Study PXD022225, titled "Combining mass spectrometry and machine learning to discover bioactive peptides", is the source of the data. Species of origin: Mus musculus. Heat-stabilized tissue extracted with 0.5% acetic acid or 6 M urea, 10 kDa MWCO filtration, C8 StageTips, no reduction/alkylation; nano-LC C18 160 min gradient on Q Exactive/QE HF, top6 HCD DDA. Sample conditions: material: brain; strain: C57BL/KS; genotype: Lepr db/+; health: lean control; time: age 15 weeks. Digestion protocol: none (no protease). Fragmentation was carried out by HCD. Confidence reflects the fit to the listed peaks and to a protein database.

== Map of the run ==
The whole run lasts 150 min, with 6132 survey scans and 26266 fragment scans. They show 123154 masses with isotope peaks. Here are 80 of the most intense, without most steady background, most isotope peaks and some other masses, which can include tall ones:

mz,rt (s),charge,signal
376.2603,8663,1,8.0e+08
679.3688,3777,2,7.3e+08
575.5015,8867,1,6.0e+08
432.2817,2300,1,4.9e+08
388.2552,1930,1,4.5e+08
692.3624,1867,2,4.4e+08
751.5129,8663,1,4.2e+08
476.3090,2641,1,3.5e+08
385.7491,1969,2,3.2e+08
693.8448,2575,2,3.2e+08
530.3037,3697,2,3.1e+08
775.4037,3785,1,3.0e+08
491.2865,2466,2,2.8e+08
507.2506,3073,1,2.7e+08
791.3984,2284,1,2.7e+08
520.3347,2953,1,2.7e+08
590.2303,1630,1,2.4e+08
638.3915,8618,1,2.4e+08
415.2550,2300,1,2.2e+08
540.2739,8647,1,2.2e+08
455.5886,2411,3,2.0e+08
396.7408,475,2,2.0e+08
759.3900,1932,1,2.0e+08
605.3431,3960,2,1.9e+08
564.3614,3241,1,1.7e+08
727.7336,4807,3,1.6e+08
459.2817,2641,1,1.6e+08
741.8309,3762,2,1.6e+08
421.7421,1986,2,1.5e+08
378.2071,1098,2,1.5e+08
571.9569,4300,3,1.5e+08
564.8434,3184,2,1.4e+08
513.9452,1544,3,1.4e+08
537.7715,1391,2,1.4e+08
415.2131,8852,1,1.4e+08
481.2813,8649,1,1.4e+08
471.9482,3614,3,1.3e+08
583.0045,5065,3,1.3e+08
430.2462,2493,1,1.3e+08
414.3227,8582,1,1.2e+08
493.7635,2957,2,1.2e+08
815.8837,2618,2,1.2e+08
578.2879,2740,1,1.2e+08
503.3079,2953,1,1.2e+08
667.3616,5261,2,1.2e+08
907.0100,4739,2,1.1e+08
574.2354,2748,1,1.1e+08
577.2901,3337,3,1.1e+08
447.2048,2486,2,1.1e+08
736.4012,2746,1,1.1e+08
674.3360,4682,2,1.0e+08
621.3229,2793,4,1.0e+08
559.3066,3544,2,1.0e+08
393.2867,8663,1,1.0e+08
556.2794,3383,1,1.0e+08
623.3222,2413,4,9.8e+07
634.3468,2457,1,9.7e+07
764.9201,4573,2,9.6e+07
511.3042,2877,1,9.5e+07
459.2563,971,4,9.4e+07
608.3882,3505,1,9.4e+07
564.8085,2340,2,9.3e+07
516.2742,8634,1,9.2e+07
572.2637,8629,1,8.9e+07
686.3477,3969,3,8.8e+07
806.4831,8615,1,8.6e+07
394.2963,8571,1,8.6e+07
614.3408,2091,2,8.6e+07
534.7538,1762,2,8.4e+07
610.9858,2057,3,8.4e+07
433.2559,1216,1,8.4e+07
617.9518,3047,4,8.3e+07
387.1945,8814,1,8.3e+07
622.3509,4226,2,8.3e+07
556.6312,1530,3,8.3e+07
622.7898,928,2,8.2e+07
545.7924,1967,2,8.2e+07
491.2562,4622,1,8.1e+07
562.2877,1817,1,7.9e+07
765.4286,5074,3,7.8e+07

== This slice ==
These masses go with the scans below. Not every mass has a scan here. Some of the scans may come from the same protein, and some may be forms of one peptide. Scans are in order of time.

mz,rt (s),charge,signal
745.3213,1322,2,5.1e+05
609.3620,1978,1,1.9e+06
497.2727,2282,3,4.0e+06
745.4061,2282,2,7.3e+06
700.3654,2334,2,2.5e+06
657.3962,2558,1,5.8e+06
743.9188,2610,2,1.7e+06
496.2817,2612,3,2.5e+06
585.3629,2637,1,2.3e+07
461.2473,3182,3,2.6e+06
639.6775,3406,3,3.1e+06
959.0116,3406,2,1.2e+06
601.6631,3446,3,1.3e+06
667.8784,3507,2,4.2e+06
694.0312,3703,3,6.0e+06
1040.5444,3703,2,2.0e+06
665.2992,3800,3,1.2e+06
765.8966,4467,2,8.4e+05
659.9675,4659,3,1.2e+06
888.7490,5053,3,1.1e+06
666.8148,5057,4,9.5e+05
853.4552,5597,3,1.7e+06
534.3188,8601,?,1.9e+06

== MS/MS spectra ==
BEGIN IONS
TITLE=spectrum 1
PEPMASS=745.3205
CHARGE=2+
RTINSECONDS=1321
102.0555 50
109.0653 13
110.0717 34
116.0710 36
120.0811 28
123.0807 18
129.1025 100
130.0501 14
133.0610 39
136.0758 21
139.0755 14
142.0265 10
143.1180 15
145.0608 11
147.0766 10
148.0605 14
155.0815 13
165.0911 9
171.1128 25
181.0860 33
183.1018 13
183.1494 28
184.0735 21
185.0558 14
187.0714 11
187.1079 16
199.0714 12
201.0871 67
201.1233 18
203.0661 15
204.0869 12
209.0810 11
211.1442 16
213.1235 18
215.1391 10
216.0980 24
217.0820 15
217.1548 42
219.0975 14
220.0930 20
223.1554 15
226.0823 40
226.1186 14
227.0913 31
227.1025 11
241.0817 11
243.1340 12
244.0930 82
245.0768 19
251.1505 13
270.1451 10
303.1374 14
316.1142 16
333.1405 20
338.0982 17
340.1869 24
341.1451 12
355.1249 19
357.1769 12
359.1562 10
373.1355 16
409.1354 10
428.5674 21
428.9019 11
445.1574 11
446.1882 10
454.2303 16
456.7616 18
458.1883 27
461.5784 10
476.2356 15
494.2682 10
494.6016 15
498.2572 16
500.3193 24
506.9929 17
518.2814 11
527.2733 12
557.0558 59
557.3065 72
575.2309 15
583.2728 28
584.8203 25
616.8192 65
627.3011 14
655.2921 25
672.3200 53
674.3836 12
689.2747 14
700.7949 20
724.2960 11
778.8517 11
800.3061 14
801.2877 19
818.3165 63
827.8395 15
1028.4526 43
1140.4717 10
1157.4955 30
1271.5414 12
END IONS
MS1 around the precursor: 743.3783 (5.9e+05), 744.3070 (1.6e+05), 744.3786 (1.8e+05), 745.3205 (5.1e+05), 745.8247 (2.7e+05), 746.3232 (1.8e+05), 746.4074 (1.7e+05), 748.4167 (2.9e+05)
Candidates, best first:
- DDKSENEPIENEA, near certain
Source protein: Succinate--CoA ligase [GDP-forming] subunit beta, mitochondrial (Suclg2, Q9Z2I8)
Labelled peaks: E immonium = 102.0555, y2-H2O = 201.0871, a2 = 203.0661, y2 = 219.0975, y3-NH3 = 316.1142, y3 = 333.1405, internal EPI = 340.1869, b3-H2O = 341.1451, internal ENE-H2O = 355.1249, internal IEN = 357.1769, b3 = 359.1562, internal ENE = 373.1355, y4-NH3 = 445.1574, b4 = 446.1882, internal NEPI = 454.2303, b8++ = 458.1883, b5 = 575.2309, internal PIENE = 583.2728, y6-NH3 = 655.2921, y6 = 672.3200, b6 = 689.2747, b12++ = 700.7949, b7-H2O = 800.3061, b7-NH3 = 801.2877, b7 = 818.3165, b9 = 1028.4526, b10-NH3 = 1140.4717, b10 = 1157.4955, b11 = 1271.5414

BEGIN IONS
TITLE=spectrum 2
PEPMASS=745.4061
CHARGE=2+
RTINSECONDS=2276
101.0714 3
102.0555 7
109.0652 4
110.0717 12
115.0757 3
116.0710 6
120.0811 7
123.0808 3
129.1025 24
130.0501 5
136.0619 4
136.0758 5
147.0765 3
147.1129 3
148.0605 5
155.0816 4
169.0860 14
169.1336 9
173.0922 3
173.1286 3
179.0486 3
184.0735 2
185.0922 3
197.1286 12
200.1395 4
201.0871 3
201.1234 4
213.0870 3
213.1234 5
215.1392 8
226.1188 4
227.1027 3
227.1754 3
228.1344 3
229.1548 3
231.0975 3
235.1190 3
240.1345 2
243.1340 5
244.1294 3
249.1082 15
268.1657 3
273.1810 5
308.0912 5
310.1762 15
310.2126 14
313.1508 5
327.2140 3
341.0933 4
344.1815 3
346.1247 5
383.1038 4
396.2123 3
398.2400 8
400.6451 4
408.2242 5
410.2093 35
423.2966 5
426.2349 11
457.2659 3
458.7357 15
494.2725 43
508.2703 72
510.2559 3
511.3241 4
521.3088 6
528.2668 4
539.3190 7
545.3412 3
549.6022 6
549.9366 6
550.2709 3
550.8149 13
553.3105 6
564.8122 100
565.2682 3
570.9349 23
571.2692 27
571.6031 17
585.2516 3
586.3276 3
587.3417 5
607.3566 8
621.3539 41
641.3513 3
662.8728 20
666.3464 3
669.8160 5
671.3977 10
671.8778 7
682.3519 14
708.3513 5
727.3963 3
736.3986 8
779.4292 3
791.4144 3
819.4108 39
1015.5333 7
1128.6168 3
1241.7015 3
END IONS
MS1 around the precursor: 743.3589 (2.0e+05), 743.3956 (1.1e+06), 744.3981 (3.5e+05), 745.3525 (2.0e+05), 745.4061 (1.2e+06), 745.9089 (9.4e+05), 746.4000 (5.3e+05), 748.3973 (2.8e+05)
Candidates, best first:
- RVAPEEHPVLLTE, near certain
Source protein: Actin, cytoplasmic 1 (Actb, P60710) (or a close relative)
Labelled peaks: E immonium = 102.0555, H immonium = 110.0717, y1-H2O = 130.0501, y1 = 148.0605, internal PV-CO = 169.1336, internal PV = 197.1286, internal LT = 215.1392, internal PE = 227.1027, internal LL = 227.1754, y2-H2O = 231.0975, internal HP = 235.1190, y2 = 249.1082, internal VAP = 268.1657, internal PVL = 310.2126, b3 = 327.2140, y3-H2O = 344.1815, b7++ = 410.2093, internal PVLL = 423.2966, y4-H2O = 457.2659, b8++ = 458.7357, b9++ = 508.2703, b5 = 553.3105, b10++ = 564.8122, b11++ = 621.3539, b12-H2O++ = 662.8728, y6 = 671.3977, b12++ = 671.8778, b6 = 682.3519, precursor-H2O++ = 736.3986, a7 = 791.4144, b7 = 819.4108, b9 = 1015.5333, b10 = 1128.6168, b11 = 1241.7015

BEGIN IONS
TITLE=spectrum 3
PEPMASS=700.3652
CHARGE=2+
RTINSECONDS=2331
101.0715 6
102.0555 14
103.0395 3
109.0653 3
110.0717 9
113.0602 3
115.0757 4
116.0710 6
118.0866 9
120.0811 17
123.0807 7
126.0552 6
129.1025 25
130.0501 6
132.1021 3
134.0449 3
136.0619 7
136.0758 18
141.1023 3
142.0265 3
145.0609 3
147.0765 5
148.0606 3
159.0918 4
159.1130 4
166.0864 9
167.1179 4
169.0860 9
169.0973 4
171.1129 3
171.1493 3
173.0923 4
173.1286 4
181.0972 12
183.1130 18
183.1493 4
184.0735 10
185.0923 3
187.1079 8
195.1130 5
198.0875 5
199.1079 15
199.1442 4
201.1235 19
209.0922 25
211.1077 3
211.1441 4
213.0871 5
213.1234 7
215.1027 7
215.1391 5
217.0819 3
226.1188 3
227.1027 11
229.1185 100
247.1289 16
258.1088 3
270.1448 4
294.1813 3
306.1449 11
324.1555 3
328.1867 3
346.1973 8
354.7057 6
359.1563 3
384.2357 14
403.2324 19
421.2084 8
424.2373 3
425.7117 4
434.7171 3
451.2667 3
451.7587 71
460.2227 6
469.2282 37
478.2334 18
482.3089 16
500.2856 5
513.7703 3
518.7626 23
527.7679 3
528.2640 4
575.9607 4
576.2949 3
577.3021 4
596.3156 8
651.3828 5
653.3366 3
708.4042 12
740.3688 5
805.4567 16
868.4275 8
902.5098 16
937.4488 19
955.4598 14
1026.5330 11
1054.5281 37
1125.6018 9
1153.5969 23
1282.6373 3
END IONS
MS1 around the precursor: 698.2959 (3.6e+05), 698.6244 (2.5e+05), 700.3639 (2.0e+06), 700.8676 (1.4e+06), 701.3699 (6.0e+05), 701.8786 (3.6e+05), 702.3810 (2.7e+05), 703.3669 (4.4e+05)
Candidates, best first:
- RINPDGSQSVVEV, near certain
Source protein: Protein canopy homolog 2 (Cnpy2, Q9QXT0)
Labelled peaks: Q immonium = 101.0715, E immonium = 102.0555, y1 = 118.0866, y2-H2O = 229.1185, y2 = 247.1289, y3-H2O = 328.1867, y3 = 346.1973, b3 = 384.2357, b8-H2O++ = 425.7117, b8++ = 434.7171, b9-H2O++ = 469.2282, b9++ = 478.2334, b10-H2O++ = 518.7626, b10++ = 527.7679, b11++ = 577.3021, b5 = 596.3156, b6 = 653.3366, b7 = 740.3688, b8 = 868.4275, b9-H2O = 937.4488, b9 = 955.4598, a10 = 1026.5330, b10 = 1054.5281, a11 = 1125.6018, b11 = 1153.5969, b12 = 1282.6373

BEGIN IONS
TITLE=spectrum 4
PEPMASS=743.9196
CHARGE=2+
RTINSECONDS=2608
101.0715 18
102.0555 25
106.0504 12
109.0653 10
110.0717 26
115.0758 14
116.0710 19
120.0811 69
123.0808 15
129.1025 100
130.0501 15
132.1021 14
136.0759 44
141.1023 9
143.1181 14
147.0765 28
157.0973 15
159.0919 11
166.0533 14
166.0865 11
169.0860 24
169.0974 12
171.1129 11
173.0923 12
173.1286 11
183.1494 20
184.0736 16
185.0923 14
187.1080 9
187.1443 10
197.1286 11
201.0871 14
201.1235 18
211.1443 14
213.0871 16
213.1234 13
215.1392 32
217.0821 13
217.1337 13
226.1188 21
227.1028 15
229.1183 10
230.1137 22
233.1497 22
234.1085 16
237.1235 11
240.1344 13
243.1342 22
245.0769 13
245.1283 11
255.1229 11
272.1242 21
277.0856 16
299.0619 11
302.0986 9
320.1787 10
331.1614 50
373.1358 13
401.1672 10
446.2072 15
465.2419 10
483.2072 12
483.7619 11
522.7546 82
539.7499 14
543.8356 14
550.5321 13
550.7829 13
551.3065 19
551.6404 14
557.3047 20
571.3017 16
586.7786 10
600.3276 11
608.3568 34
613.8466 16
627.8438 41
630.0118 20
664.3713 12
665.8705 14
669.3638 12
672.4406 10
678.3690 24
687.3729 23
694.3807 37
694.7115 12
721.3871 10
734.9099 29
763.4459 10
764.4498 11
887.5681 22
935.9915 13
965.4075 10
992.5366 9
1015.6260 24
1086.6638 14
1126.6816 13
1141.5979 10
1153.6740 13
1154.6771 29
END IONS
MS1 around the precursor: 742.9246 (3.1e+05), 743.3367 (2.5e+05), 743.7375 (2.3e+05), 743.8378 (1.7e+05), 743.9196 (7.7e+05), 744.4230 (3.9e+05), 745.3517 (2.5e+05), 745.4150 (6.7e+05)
Candidates, best first:
- VGDEAQSKRGILTL, near certain
Source protein: Actin, cytoplasmic 1 (Actb, P60710) (or a close relative)
Labelled peaks: Q immonium = 101.0715, E immonium = 102.0555, a2 = 129.1025, y1 = 132.1021, b2 = 157.0973, y2-H2O = 215.1392, y2 = 233.1497, b3 = 272.1242, internal GDE = 302.0986, internal GDEA = 373.1358, b4 = 401.1672, y10++ = 543.8356, b11++ = 571.3017, y11++ = 608.3568, b12++ = 627.8438, y12++ = 665.8705, b13-H2O++ = 669.3638, y6 = 672.4406, b13++ = 678.3690, y13++ = 694.3807, precursor-H2O++ = 734.9099, y8 = 887.5681, y9 = 1015.6260, y10 = 1086.6638, b11 = 1141.5979

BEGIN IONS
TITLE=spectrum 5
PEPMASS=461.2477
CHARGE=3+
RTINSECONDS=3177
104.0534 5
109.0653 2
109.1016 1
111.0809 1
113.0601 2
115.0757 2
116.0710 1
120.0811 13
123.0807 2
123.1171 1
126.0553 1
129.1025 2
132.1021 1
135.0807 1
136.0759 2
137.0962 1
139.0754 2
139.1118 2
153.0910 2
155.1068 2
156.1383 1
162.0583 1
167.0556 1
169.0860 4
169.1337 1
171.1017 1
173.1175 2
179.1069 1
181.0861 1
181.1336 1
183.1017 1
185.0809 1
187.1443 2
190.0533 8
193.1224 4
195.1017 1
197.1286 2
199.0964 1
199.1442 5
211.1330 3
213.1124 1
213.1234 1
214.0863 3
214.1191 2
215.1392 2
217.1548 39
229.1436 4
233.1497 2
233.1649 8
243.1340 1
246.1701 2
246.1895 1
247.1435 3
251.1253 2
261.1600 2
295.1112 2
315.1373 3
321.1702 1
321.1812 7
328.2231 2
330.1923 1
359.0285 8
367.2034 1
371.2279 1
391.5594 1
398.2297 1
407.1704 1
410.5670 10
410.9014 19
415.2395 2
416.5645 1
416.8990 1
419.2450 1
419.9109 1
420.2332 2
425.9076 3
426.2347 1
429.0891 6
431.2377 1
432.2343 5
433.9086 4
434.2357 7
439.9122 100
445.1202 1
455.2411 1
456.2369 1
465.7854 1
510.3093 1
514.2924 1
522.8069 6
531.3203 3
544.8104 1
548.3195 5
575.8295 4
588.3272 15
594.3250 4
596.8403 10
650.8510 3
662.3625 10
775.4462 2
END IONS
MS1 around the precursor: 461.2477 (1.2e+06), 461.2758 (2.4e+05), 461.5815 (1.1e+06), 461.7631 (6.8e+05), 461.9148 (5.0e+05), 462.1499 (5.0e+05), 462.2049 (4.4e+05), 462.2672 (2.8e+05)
Candidates, best first: unassigned

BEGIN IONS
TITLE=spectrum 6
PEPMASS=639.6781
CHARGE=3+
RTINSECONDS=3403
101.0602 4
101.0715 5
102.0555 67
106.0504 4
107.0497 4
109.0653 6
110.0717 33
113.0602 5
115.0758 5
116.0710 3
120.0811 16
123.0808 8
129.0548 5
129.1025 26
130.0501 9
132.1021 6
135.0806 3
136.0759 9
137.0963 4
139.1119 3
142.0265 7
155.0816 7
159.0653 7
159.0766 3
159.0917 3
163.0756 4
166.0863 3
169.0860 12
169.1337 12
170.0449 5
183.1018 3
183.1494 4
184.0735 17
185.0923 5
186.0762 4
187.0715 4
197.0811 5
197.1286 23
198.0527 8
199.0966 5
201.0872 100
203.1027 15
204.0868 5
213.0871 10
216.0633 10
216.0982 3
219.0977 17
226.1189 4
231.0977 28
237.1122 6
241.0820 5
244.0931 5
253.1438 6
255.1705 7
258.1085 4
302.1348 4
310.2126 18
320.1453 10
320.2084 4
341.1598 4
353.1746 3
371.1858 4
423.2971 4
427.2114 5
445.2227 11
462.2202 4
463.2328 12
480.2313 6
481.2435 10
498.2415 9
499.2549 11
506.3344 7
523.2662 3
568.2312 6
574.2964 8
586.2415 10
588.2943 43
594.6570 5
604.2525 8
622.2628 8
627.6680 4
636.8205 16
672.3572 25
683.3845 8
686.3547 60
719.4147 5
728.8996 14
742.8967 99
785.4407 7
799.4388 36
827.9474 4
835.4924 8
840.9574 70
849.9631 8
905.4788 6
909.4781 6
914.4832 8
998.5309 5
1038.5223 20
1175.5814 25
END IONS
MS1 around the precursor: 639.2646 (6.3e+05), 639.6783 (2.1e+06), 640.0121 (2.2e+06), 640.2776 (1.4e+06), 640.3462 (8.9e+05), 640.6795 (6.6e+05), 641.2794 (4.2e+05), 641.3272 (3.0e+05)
Candidates, best first:
- NELRVAPEEHPVLLTEA, near certain
Source protein: Actin, cytoplasmic 1 (Actb, P60710) (or a close relative)
Labelled peaks: E immonium = 102.0555, H immonium = 110.0717, internal PV-CO = 169.1337, internal PV = 197.1286, y2-H2O = 201.0872, internal TE-CO = 203.1027, internal TE-H2O = 213.0871, a2 = 216.0982, y2 = 219.0977, internal TE = 231.0977, b2 = 244.0931, y3-H2O = 302.1348, internal PVL = 310.2126, y3 = 320.1453, internal PVLL = 423.2971, internal EHPV = 463.2328, b10++ = 588.2943, b11++ = 636.8205, b6 = 683.3845, b12++ = 686.3547, b13++ = 742.8967, b14++ = 799.4388, b15-H2O++ = 840.9574, b15++ = 849.9631, b16-H2O++ = 905.4788, b8 = 909.4781, b16++ = 914.4832, b9 = 1038.5223, b10 = 1175.5814

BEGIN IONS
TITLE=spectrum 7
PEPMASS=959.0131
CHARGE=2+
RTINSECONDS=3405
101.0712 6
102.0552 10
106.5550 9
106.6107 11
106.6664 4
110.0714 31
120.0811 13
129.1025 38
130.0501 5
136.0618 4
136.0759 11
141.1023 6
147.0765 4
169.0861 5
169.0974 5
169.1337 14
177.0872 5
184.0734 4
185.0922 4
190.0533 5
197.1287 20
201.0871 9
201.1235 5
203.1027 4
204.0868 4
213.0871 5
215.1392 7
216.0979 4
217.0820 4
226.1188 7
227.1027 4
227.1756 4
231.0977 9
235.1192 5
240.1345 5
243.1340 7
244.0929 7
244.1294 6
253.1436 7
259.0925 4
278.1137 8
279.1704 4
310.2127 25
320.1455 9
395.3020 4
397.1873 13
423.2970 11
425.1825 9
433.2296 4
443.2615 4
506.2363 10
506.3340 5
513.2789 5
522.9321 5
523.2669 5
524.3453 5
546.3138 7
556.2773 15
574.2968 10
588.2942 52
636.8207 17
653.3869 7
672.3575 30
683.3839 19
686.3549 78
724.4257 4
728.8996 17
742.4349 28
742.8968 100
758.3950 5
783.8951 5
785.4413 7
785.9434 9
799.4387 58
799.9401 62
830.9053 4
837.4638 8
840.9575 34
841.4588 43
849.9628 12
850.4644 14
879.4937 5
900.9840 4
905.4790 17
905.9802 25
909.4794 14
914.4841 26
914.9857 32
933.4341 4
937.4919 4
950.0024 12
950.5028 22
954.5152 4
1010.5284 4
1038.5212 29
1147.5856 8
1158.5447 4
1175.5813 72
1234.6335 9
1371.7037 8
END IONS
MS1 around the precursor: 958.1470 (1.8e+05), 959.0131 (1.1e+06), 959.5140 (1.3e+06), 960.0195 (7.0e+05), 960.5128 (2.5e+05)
Same neutral mass as scan 6, at another charge and at about the same time. Shared peaks include that scan's b10++, b11++, b12++, b13++, b14++, b15++, b16++ and y3.
Candidates, best first:
- NELRVAPEEHPVLLTEA, near certain
Source protein: Actin, cytoplasmic 1 (Actb, P60710) (or a close relative)
Labelled peaks: E immonium = 102.0552, H immonium = 110.0714, internal AP-CO = 141.1023, internal AP = 169.0974, internal PV-CO = 169.1337, internal PV = 197.1287, y2-H2O = 201.0871, internal TE-CO = 203.1027, internal TE-H2O = 213.0871, internal LT = 215.1392, a2 = 216.0979, internal PE = 227.1027, internal LL = 227.1756, internal TE = 231.0977, internal HP = 235.1192, internal EL = 243.1340, b2 = 244.0929, internal EE = 259.0925, internal PVL = 310.2127, y3 = 320.1455, internal PVLL = 423.2970, y4 = 433.2296, b4 = 513.2789, internal PVLLT = 524.3453, y5 = 546.3138, b10++ = 588.2942, b11++ = 636.8207, internal PVLLTE = 653.3869, b6 = 683.3839, b12++ = 686.3549, y7-H2O = 724.4257, y7 = 742.4349, b13++ = 742.8968, b14++ = 799.4387, b14++ 13C = 799.9401, y15++ = 837.4638, b15-H2O++ = 840.9575, b15-H2O++ 13C = 841.4588, b15++ = 849.9628, b15++ 13C = 850.4644, y8 = 879.4937, b16-H2O++ = 905.4790, b16-H2O++ 13C = 905.9802, b8 = 909.4794, b16++ = 914.4841, b16++ 13C = 914.9857, precursor-H2O++ = 950.0024, precursor-NH3++ = 950.5028, a9 = 1010.5284, b9 = 1038.5212, a10 = 1147.5856, b10-NH3 = 1158.5447, b10 = 1175.5813, y11 = 1234.6335, b12 = 1371.7037

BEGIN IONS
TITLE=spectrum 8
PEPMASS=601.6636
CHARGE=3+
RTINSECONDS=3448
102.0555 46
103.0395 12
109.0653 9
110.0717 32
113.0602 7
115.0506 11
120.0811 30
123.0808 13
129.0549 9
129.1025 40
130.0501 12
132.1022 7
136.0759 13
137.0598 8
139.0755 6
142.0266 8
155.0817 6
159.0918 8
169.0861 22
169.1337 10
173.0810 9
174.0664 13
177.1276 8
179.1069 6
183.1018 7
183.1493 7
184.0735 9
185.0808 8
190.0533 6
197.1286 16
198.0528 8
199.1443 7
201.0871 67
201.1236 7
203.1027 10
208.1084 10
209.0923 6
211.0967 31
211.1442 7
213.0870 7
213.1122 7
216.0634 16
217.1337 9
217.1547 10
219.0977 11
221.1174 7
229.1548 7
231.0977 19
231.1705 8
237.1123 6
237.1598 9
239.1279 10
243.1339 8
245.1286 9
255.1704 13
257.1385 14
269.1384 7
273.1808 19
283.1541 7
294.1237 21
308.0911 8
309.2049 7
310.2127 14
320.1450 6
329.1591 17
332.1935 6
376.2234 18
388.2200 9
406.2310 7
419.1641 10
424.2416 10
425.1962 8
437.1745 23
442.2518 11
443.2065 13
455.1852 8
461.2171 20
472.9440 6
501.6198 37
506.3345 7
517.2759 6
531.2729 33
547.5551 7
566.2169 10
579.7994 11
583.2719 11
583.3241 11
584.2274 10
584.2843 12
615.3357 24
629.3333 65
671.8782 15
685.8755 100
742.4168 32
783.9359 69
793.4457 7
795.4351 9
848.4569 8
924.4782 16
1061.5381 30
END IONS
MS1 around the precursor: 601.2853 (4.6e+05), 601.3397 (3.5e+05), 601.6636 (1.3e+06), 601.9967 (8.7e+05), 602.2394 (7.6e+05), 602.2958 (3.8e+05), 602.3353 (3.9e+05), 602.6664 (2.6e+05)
Against scan 7, the neutral mass is about 114.04 Da lighter. Recurring here: that scan's y3. Moved by the same mass, divided by the ion's charge: scan 7's b8 to 795.4351 (b7 here), b9 to 924.4782 (b8 here), b10 to 1061.5381 (b9 here), b10++ to 531.2729 (b9++ here), b11++ to 579.7994 (b10++ here).
Candidates, best first:
- ELRVAPEEHPVLLTEA, near certain
Source protein: Actin, cytoplasmic 1 (Actb, P60710) (or a close relative)
Labelled peaks: a1 = 102.0555, H immonium = 110.0717, y2-H2O = 201.0871, y2 = 219.0977, b2 = 243.1339, internal PVL = 310.2127, y3 = 320.1450, b9++ = 531.2729, b10++ = 579.7994, b11++ = 629.3333, b12++ = 685.8755, b13++ = 742.4168, b14-H2O++ = 783.9359, b7 = 795.4351, b15-H2O++ = 848.4569, b8 = 924.4782, b9 = 1061.5381

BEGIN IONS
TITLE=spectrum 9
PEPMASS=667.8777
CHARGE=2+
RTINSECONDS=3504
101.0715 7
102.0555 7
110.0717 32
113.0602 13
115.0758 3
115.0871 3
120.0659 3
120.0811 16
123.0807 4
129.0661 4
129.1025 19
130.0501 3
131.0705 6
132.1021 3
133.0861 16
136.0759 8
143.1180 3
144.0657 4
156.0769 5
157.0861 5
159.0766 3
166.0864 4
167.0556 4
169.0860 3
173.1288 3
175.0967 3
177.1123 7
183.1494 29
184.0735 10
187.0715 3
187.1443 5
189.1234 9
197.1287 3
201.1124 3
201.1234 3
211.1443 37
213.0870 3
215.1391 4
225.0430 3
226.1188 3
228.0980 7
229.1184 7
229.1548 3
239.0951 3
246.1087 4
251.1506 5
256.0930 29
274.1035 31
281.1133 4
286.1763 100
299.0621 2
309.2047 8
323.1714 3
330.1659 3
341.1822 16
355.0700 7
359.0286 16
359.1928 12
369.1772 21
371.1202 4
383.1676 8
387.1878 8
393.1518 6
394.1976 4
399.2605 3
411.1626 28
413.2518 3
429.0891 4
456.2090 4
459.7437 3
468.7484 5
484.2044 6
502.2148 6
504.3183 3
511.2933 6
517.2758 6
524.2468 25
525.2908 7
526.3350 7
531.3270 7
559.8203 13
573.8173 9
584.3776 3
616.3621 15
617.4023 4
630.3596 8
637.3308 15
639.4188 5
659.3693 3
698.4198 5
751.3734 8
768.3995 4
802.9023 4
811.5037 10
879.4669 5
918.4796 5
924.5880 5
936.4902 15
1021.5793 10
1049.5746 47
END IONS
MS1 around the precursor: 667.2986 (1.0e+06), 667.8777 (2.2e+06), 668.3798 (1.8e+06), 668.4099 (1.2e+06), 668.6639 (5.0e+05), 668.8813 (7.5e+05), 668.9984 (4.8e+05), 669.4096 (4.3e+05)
Candidates, best first:
- [Acetyl]-GSSHLLNKGLPLG, near certain
Source protein: C-terminal-binding protein 1 (Ctbp1, O88712)
Labelled peaks: H immonium = 110.0717, a2 = 159.0766, internal LP-CO = 183.1494, b2 = 187.0715, y2 = 189.1234, internal LP = 211.1443, a3 = 246.1087, internal HL = 251.1506, b3-H2O = 256.0930, b3 = 274.1035, y3 = 286.1763, a4 = 383.1676, b4-H2O = 393.1518, y4 = 399.2605, b4 = 411.1626, internal LNKG = 413.2518, b9-H2O++ = 459.7437, b9++ = 468.7484, b5 = 524.2468, b10++ = 525.2908, y10++ = 531.3270, b11++ = 573.8173, y6 = 584.3776, b12++ = 630.3596, b6 = 637.3308, y7 = 698.4198, b7 = 751.3734, y8 = 811.5037, b8 = 879.4669, b9-H2O = 918.4796, y9 = 924.5880, b9 = 936.4902, a10 = 1021.5793, b10 = 1049.5746

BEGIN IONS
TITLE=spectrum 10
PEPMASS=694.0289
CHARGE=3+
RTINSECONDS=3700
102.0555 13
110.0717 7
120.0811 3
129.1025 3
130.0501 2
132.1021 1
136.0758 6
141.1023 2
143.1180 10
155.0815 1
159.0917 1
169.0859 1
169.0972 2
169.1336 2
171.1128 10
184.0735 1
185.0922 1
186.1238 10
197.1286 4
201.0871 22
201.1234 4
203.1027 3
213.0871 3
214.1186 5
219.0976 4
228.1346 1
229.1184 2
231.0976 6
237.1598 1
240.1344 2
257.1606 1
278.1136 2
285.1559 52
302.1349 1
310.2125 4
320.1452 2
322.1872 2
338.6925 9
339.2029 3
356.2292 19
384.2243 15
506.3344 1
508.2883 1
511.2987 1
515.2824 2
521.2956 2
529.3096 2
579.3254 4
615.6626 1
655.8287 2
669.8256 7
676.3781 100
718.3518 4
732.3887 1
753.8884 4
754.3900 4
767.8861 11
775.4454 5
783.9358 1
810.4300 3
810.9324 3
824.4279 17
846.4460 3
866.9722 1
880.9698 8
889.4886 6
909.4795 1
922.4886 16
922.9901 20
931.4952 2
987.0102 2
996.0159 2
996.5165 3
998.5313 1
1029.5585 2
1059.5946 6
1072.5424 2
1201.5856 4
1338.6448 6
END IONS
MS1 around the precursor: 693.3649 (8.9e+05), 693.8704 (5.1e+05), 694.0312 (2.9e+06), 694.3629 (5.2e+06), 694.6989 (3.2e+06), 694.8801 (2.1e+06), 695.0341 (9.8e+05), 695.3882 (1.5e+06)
Against scan 6, the neutral mass is about 163.05 Da heavier. Shared peaks include that scan's y2 and y3. Moved by the same mass, divided by the ion's charge: that scan's b6 to 846.4460 (b7 here), b8 to 1072.5424 (b9 here), b9 to 1201.5856 (b10 here), b10 to 1338.6448 (b11 here), b10++ to 669.8256 (b11++ here).
Candidates, best first:
- YNELRVAPEEHPVLLTEA, near certain
Source protein: Actin, cytoplasmic 1 (Actb, P60710) (or a close relative)
Labelled peaks: E immonium = 102.0555, H immonium = 110.0717, Y immonium = 136.0758, y2-H2O = 201.0871, y2 = 219.0976, b2 = 278.1136, y3-H2O = 302.1349, internal PVL = 310.2125, y3 = 320.1452, b11++ = 669.8256, b12++ = 718.3518, b13++ = 767.8861, b14++ = 824.4279, b7 = 846.4460, b15++ = 880.9698, b16-H2O++ = 922.4886, b16-H2O++ 13C = 922.9901, b16++ = 931.4952, b17-H2O++ = 987.0102, b17++ = 996.0159, b17++ 13C = 996.5165, b9 = 1072.5424, b10 = 1201.5856, b11 = 1338.6448

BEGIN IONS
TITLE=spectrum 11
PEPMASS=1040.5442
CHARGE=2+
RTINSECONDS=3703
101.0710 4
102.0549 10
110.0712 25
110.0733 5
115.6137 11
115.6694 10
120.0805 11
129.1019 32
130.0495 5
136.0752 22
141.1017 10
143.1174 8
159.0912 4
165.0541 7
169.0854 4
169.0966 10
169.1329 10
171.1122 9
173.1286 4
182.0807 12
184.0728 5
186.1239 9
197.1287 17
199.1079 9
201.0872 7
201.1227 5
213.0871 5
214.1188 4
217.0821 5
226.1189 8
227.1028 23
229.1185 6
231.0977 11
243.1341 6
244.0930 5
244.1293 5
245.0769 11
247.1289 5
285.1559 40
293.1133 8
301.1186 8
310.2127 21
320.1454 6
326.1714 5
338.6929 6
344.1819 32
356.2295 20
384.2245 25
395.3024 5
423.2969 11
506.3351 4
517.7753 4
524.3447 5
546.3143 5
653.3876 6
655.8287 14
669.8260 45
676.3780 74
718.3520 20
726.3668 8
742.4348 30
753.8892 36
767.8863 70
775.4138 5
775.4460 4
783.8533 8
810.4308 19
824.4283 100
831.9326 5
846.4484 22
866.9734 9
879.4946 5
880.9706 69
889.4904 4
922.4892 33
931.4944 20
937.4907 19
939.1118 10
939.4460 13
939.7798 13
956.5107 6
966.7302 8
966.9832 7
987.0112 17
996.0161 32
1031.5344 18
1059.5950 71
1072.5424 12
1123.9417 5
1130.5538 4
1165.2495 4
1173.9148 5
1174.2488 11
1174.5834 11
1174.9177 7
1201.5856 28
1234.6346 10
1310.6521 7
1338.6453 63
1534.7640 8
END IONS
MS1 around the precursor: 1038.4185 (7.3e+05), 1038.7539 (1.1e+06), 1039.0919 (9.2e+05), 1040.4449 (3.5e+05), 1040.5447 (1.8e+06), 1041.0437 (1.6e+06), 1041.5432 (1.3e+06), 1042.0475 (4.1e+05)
The same neutral mass as scan 10, in a different charge state and at about the same time. Recurring here: scan 10's b11++, b12++, b13++, b14++, b15++, b16++, b17++ and y3.
Candidates, best first:
- YNELRVAPEEHPVLLTEA, near certain
Source protein: Actin, cytoplasmic 1 (Actb, P60710) (or a close relative)
Labelled peaks: E immonium = 102.0549, H immonium = 110.0712, Y immonium = 136.0752, internal AP-CO = 141.1017, internal VA-CO = 143.1174, internal AP = 169.0966, internal PV-CO = 169.1329, internal VA = 171.1122, internal PV = 197.1287, internal PE-CO = 199.1079, y2-H2O = 201.0872, internal TE-H2O = 213.0871, internal PE = 227.1028, internal TE = 231.0977, internal EL = 243.1341, internal NE = 244.0930, internal PVL = 310.2127, y3 = 320.1454, internal LTE-H2O = 326.1714, internal LTE = 344.1819, internal PVLL = 423.2969, internal PVLLT = 524.3447, y5 = 546.3143, internal PVLLTE = 653.3876, b11++ = 669.8260, b12++ = 718.3520, y7 = 742.4348, b13++ = 767.8863, b6 = 775.4138, b14++ = 824.4283, b7 = 846.4484, y8 = 879.4946, b15++ = 880.9706, b16-H2O++ = 922.4892, b16++ = 931.4944, b17-H2O++ = 987.0112, b17++ = 996.0161, precursor-H2O++ = 1031.5344, b9 = 1072.5424, b10 = 1201.5856, y11 = 1234.6346, a11 = 1310.6521, b11 = 1338.6453, b13 = 1534.7640

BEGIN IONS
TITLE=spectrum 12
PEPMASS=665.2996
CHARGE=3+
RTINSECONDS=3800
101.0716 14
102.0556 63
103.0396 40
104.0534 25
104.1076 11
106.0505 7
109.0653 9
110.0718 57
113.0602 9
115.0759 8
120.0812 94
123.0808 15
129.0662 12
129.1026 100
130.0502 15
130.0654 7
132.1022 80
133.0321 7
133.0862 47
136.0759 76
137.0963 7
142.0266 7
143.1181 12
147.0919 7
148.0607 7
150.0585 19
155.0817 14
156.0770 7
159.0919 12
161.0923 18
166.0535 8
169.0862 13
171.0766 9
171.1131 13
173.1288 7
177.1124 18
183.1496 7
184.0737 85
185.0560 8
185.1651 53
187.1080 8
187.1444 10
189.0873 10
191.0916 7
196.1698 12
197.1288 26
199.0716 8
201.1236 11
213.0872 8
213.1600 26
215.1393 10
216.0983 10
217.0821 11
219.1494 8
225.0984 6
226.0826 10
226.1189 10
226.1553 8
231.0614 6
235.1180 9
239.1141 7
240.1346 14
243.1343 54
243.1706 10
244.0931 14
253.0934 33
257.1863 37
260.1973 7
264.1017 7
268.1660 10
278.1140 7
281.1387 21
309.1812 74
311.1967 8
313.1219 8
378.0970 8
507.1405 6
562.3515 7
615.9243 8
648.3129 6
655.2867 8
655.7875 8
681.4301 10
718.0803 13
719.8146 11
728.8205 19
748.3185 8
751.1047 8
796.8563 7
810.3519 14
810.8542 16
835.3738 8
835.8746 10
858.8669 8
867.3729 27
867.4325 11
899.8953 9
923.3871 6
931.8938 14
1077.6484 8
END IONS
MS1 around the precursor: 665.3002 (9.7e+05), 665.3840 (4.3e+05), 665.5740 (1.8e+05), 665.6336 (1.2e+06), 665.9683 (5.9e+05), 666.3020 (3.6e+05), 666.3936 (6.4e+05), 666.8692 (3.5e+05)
Candidates, best first:
- DDM[Oxidation]EKIWHHTFYNEL, near certain
Source protein: Actin, cytoplasmic 1 (Actb, P60710) (or a close relative)
Labelled peaks: E immonium = 102.0556, M immonium = 104.0534, H immonium = 110.0718, F immonium = 120.0812, y1 = 132.1022, Y immonium = 136.0759, W immonium = 159.0919, b2 = 231.0614, y2-H2O = 243.1343, b3 = 378.0970, b4 = 507.1405, b10++ = 655.2867, b10++ 13C = 655.7875, b11-H2O++ = 719.8146, b11++ = 728.8205, b6 = 748.3185, b12++ = 810.3519, b12++ 13C = 810.8542, b13-NH3++ = 858.8669, b13++ = 867.3729, b14-NH3++ = 923.3871, b14++ = 931.8938

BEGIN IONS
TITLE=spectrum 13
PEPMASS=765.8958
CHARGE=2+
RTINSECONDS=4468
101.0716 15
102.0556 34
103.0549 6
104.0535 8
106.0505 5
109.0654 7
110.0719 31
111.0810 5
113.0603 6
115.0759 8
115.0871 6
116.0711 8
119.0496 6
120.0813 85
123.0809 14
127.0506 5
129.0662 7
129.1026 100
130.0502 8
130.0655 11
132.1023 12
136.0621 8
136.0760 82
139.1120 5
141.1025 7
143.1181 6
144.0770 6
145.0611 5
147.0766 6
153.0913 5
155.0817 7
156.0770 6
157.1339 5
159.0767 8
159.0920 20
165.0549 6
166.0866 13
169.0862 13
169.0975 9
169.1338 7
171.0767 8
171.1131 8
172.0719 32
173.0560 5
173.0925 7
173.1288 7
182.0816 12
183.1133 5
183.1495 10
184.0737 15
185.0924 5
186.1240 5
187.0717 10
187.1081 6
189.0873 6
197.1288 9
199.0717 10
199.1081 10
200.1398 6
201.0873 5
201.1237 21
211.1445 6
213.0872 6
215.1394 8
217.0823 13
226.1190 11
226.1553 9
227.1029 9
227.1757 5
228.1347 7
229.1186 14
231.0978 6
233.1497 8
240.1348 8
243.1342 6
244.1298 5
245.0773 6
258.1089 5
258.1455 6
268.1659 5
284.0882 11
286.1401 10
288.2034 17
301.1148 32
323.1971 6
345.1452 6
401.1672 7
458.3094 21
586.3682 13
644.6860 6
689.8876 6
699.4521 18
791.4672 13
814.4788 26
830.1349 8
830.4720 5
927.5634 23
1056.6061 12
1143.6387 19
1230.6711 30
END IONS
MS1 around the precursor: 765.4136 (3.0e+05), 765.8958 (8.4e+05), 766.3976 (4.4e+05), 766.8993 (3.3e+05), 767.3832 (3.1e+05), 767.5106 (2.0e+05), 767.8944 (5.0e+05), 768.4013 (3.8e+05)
Candidates, best first:
- NGESSELDLQGIRI, near certain
Source protein: Protein canopy homolog 2 (Cnpy2, Q9QXT0)
Labelled peaks: Q immonium = 101.0716, E immonium = 102.0556, y1 = 132.1023, a2 = 144.0770, b2 = 172.0719, b3-NH3 = 284.0882, y2 = 288.2034, b3 = 301.1148, y4 = 458.3094, y5 = 586.3682, y6 = 699.4521, y7 = 814.4788, y8 = 927.5634, y9 = 1056.6061, y10 = 1143.6387, y11 = 1230.6711

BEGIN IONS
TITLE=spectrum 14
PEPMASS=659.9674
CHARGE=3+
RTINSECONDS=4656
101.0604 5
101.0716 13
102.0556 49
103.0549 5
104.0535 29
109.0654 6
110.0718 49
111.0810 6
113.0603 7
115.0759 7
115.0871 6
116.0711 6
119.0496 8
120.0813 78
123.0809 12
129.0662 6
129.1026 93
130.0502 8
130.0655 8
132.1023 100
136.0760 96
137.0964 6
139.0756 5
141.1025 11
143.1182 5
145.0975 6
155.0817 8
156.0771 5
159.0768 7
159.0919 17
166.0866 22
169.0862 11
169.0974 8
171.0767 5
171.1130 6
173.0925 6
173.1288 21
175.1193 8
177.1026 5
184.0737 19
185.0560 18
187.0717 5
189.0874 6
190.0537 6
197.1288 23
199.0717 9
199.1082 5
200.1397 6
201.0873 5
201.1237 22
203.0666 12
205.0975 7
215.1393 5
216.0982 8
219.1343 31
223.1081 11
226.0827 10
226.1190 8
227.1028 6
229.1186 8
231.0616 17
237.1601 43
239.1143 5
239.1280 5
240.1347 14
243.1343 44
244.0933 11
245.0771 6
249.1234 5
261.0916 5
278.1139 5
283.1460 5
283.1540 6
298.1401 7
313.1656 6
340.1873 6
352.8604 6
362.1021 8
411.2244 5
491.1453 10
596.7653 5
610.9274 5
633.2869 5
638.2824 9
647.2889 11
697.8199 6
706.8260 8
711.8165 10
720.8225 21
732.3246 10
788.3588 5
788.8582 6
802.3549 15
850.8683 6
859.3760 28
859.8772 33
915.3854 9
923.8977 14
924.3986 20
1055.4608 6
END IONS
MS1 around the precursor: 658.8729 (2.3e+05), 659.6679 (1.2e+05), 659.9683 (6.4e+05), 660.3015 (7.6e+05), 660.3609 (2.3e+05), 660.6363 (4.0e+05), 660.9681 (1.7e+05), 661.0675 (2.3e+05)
Relative to scan 12, the neutral mass is about 16.00 Da lighter. Shared peaks include that scan's b2 and y1. Shifted by that mass, divided by the ion's charge: scan 12's b3 to 362.1021, b4 to 491.1453, b6 to 732.3246, b10++ to 647.2889, b11++ to 720.8225.
Candidates, best first:
- DDMEKIWHHTFYNEL, near certain
Source protein: Actin, cytoplasmic 1 (Actb, P60710) (or a close relative)
Labelled peaks: E immonium = 102.0556, M immonium = 104.0535, H immonium = 110.0718, F immonium = 120.0813, y1 = 132.1023, Y immonium = 136.0760, W immonium = 159.0919, a2 = 203.0666, internal NE-CO = 216.0982, internal NE-H2O = 226.0827, b2 = 231.0616, internal HT = 239.1143, y2-H2O = 243.1343, internal NE = 244.0933, internal TF = 249.1234, internal ME = 261.0916, internal YN = 278.1139, b3 = 362.1021, b4 = 491.1453, b9++ = 596.7653, b10-H2O++ = 638.2824, b10++ = 647.2889, b11-H2O++ = 711.8165, b11++ = 720.8225, b6 = 732.3246, b12++ = 802.3549, b13-NH3++ = 850.8683, b13++ = 859.3760, b13++ 13C = 859.8772, b14-NH3++ = 915.3854, b14++ = 923.8977, b14++ 13C = 924.3986, b8 = 1055.4608

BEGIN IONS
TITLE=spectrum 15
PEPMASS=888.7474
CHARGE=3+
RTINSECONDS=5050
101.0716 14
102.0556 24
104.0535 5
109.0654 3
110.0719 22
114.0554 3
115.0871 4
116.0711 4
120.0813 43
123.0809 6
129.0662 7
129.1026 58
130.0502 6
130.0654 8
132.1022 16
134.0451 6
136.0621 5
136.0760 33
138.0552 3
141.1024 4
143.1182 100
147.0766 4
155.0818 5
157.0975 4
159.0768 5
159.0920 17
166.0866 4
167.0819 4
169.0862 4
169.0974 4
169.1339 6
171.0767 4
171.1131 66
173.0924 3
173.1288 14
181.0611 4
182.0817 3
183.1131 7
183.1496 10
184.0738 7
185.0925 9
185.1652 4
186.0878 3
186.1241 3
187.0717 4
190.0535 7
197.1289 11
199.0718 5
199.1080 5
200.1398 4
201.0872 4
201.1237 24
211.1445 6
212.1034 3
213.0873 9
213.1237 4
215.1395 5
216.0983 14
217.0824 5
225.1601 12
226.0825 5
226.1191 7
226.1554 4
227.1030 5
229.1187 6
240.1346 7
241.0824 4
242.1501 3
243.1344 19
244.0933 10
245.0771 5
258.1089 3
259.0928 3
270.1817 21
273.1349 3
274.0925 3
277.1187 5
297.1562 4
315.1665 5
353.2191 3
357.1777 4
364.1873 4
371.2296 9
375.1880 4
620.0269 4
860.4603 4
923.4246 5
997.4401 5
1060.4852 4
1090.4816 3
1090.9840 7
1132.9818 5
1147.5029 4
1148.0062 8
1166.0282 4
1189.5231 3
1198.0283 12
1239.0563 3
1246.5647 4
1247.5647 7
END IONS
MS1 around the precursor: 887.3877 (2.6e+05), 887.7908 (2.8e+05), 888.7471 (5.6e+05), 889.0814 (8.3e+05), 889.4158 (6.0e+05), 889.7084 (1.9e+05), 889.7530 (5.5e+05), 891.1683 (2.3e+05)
Candidates, best first:
- GIVTNWDDM[Oxidation]EKIWHHTFYNEL, near certain
Source protein: Actin, cytoplasmic 1 (Actb, P60710) (or a close relative)
Labelled peaks: E immonium = 102.0556, M immonium = 104.0535, H immonium = 110.0719, F immonium = 120.0813, y1 = 132.1022, Y immonium = 136.0760, a2 = 143.1182, W immonium = 159.0920, b2 = 171.1131, internal VT-CO = 173.1288, internal VT-H2O = 183.1131, internal VT = 201.1237, internal TN = 216.0983, internal NE-H2O = 226.0825, y2-H2O = 243.1344, internal NE = 244.0933, b3 = 270.1817, internal VTN-H2O = 297.1562, internal VTN = 315.1665, b4-H2O = 353.2191, y3-H2O = 357.1777, b4 = 371.2296, y3 = 375.1880, y7 = 923.4246, y15++ = 997.4401, y8 = 1060.4852, y16++ = 1090.4816, y16++ 13C = 1090.9840, y17++ = 1147.5029, y17++ 13C = 1148.0062, y18-CH4SO++ = 1166.0282, y18-NH3++ = 1189.5231, y18++ = 1198.0283, y19-NH3++ = 1239.0563, y9 = 1246.5647, y19++ = 1247.5647

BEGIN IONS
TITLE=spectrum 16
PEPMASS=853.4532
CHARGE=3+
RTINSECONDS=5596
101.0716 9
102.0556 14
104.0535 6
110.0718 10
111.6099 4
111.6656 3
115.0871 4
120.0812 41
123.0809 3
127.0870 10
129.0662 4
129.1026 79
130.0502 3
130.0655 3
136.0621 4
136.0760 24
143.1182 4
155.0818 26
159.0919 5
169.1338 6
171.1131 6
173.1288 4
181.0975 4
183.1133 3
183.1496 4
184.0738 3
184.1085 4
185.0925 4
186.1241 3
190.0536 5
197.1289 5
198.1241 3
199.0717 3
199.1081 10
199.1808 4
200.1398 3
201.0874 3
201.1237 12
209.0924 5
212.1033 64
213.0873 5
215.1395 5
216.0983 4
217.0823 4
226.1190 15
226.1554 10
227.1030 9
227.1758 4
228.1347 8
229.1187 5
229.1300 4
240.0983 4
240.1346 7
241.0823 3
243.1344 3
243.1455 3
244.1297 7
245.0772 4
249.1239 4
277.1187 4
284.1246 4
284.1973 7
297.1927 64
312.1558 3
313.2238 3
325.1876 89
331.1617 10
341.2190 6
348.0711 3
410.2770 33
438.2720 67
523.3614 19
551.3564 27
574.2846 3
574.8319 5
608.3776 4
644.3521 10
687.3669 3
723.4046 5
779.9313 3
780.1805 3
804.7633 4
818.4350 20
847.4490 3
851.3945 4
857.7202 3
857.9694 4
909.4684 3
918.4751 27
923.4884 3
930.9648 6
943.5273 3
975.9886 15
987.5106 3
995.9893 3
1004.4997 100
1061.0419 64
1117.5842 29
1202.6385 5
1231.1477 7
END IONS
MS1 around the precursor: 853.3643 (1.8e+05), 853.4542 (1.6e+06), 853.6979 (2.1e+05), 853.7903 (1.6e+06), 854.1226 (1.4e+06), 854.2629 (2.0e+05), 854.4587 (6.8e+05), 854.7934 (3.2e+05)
Candidates, best first:
- PGGLLLGDEAPNFEANTTIGRIRF, very likely
Source protein: Peroxiredoxin-6 (Prdx6, O08709)
Labelled peaks: E immonium = 102.0556, F immonium = 120.0812, a2 = 127.0870, internal GL-CO = 143.1182, b2 = 155.0818, internal GL = 171.1131, a3 = 184.1085, internal TI-H2O = 197.1289, internal LL-CO = 199.1808, internal EA = 201.0874, b3 = 212.1033, internal TI = 215.1395, internal NT = 216.0983, internal DE-CO = 217.0823, internal LL = 227.1758, internal GGL = 228.1347, internal DE = 245.0772, internal FE-CO = 249.1239, internal FE = 277.1187, internal GLL = 284.1973, a4 = 297.1927, b4 = 325.1876, internal GGLL = 341.2190, a5 = 410.2770, b5 = 438.2720, a6 = 523.3614, b6 = 551.3564, y10++ = 574.8319, b7 = 608.3776, b8 = 723.4046, y14++ = 818.4350, precursor-H2O+++ = 847.4490, y16-H2O++ = 909.4684, y16++ = 918.4751, b10 = 923.4884, y17++ = 975.9886, y18-NH3++ = 995.9893, y18++ = 1004.4997, y19++ = 1061.0419, y20++ = 1117.5842, y22++ = 1202.6385, y23++ = 1231.1477

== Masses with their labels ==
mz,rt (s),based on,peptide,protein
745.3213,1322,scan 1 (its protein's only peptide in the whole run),DDKSENEPIENEA,Suclg2 (rests on one peptide)
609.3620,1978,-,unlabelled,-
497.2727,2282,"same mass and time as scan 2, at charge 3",RVAPEEHPVLLTE,Actb (or a close relative)
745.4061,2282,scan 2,RVAPEEHPVLLTE,Actb (or a close relative)
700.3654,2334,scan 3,RINPDGSQSVVEV,Cnpy2
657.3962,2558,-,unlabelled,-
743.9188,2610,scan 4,VGDEAQSKRGILTL,Actb (or a close relative)
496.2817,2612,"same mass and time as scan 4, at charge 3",VGDEAQSKRGILTL,Actb (or a close relative)
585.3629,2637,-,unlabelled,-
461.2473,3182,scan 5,unlabelled,-
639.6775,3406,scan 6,NELRVAPEEHPVLLTEA,Actb (or a close relative)
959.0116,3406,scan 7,NELRVAPEEHPVLLTEA,Actb (or a close relative)
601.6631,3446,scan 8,ELRVAPEEHPVLLTEA,Actb (or a close relative)
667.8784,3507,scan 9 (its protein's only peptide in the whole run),[Acetyl]-GSSHLLNKGLPLG,Ctbp1 (rests on one peptide)
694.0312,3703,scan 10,YNELRVAPEEHPVLLTEA,Actb (or a close relative)
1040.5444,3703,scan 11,YNELRVAPEEHPVLLTEA,Actb (or a close relative)
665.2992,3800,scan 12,DDM[Oxidation]EKIWHHTFYNEL,Actb (or a close relative)
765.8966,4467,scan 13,NGESSELDLQGIRI,Cnpy2
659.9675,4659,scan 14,DDMEKIWHHTFYNEL,Actb (or a close relative)
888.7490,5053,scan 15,GIVTNWDDM[Oxidation]EKIWHHTFYNEL,Actb (or a close relative)
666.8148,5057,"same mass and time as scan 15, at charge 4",GIVTNWDDM[Oxidation]EKIWHHTFYNEL,Actb (or a close relative)
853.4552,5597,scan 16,PGGLLLGDEAPNFEANTTIGRIRF,Prdx6
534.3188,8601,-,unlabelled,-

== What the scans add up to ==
- Scans 2, 4, 6, 7, 8, 10, 11, 12, 14 and 15: 7 peptides of Actin, cytoplasmic 1 (Actb, P60710). These scans cover residues 54-67 and 74-108 of its 375 residues. Each could also come from a close relative.
- Scans 3 and 13: 2 peptides of Protein canopy homolog 2 (Cnpy2, Q9QXT0). These scans cover residues 57-69 and 112-125 of its 182 residues.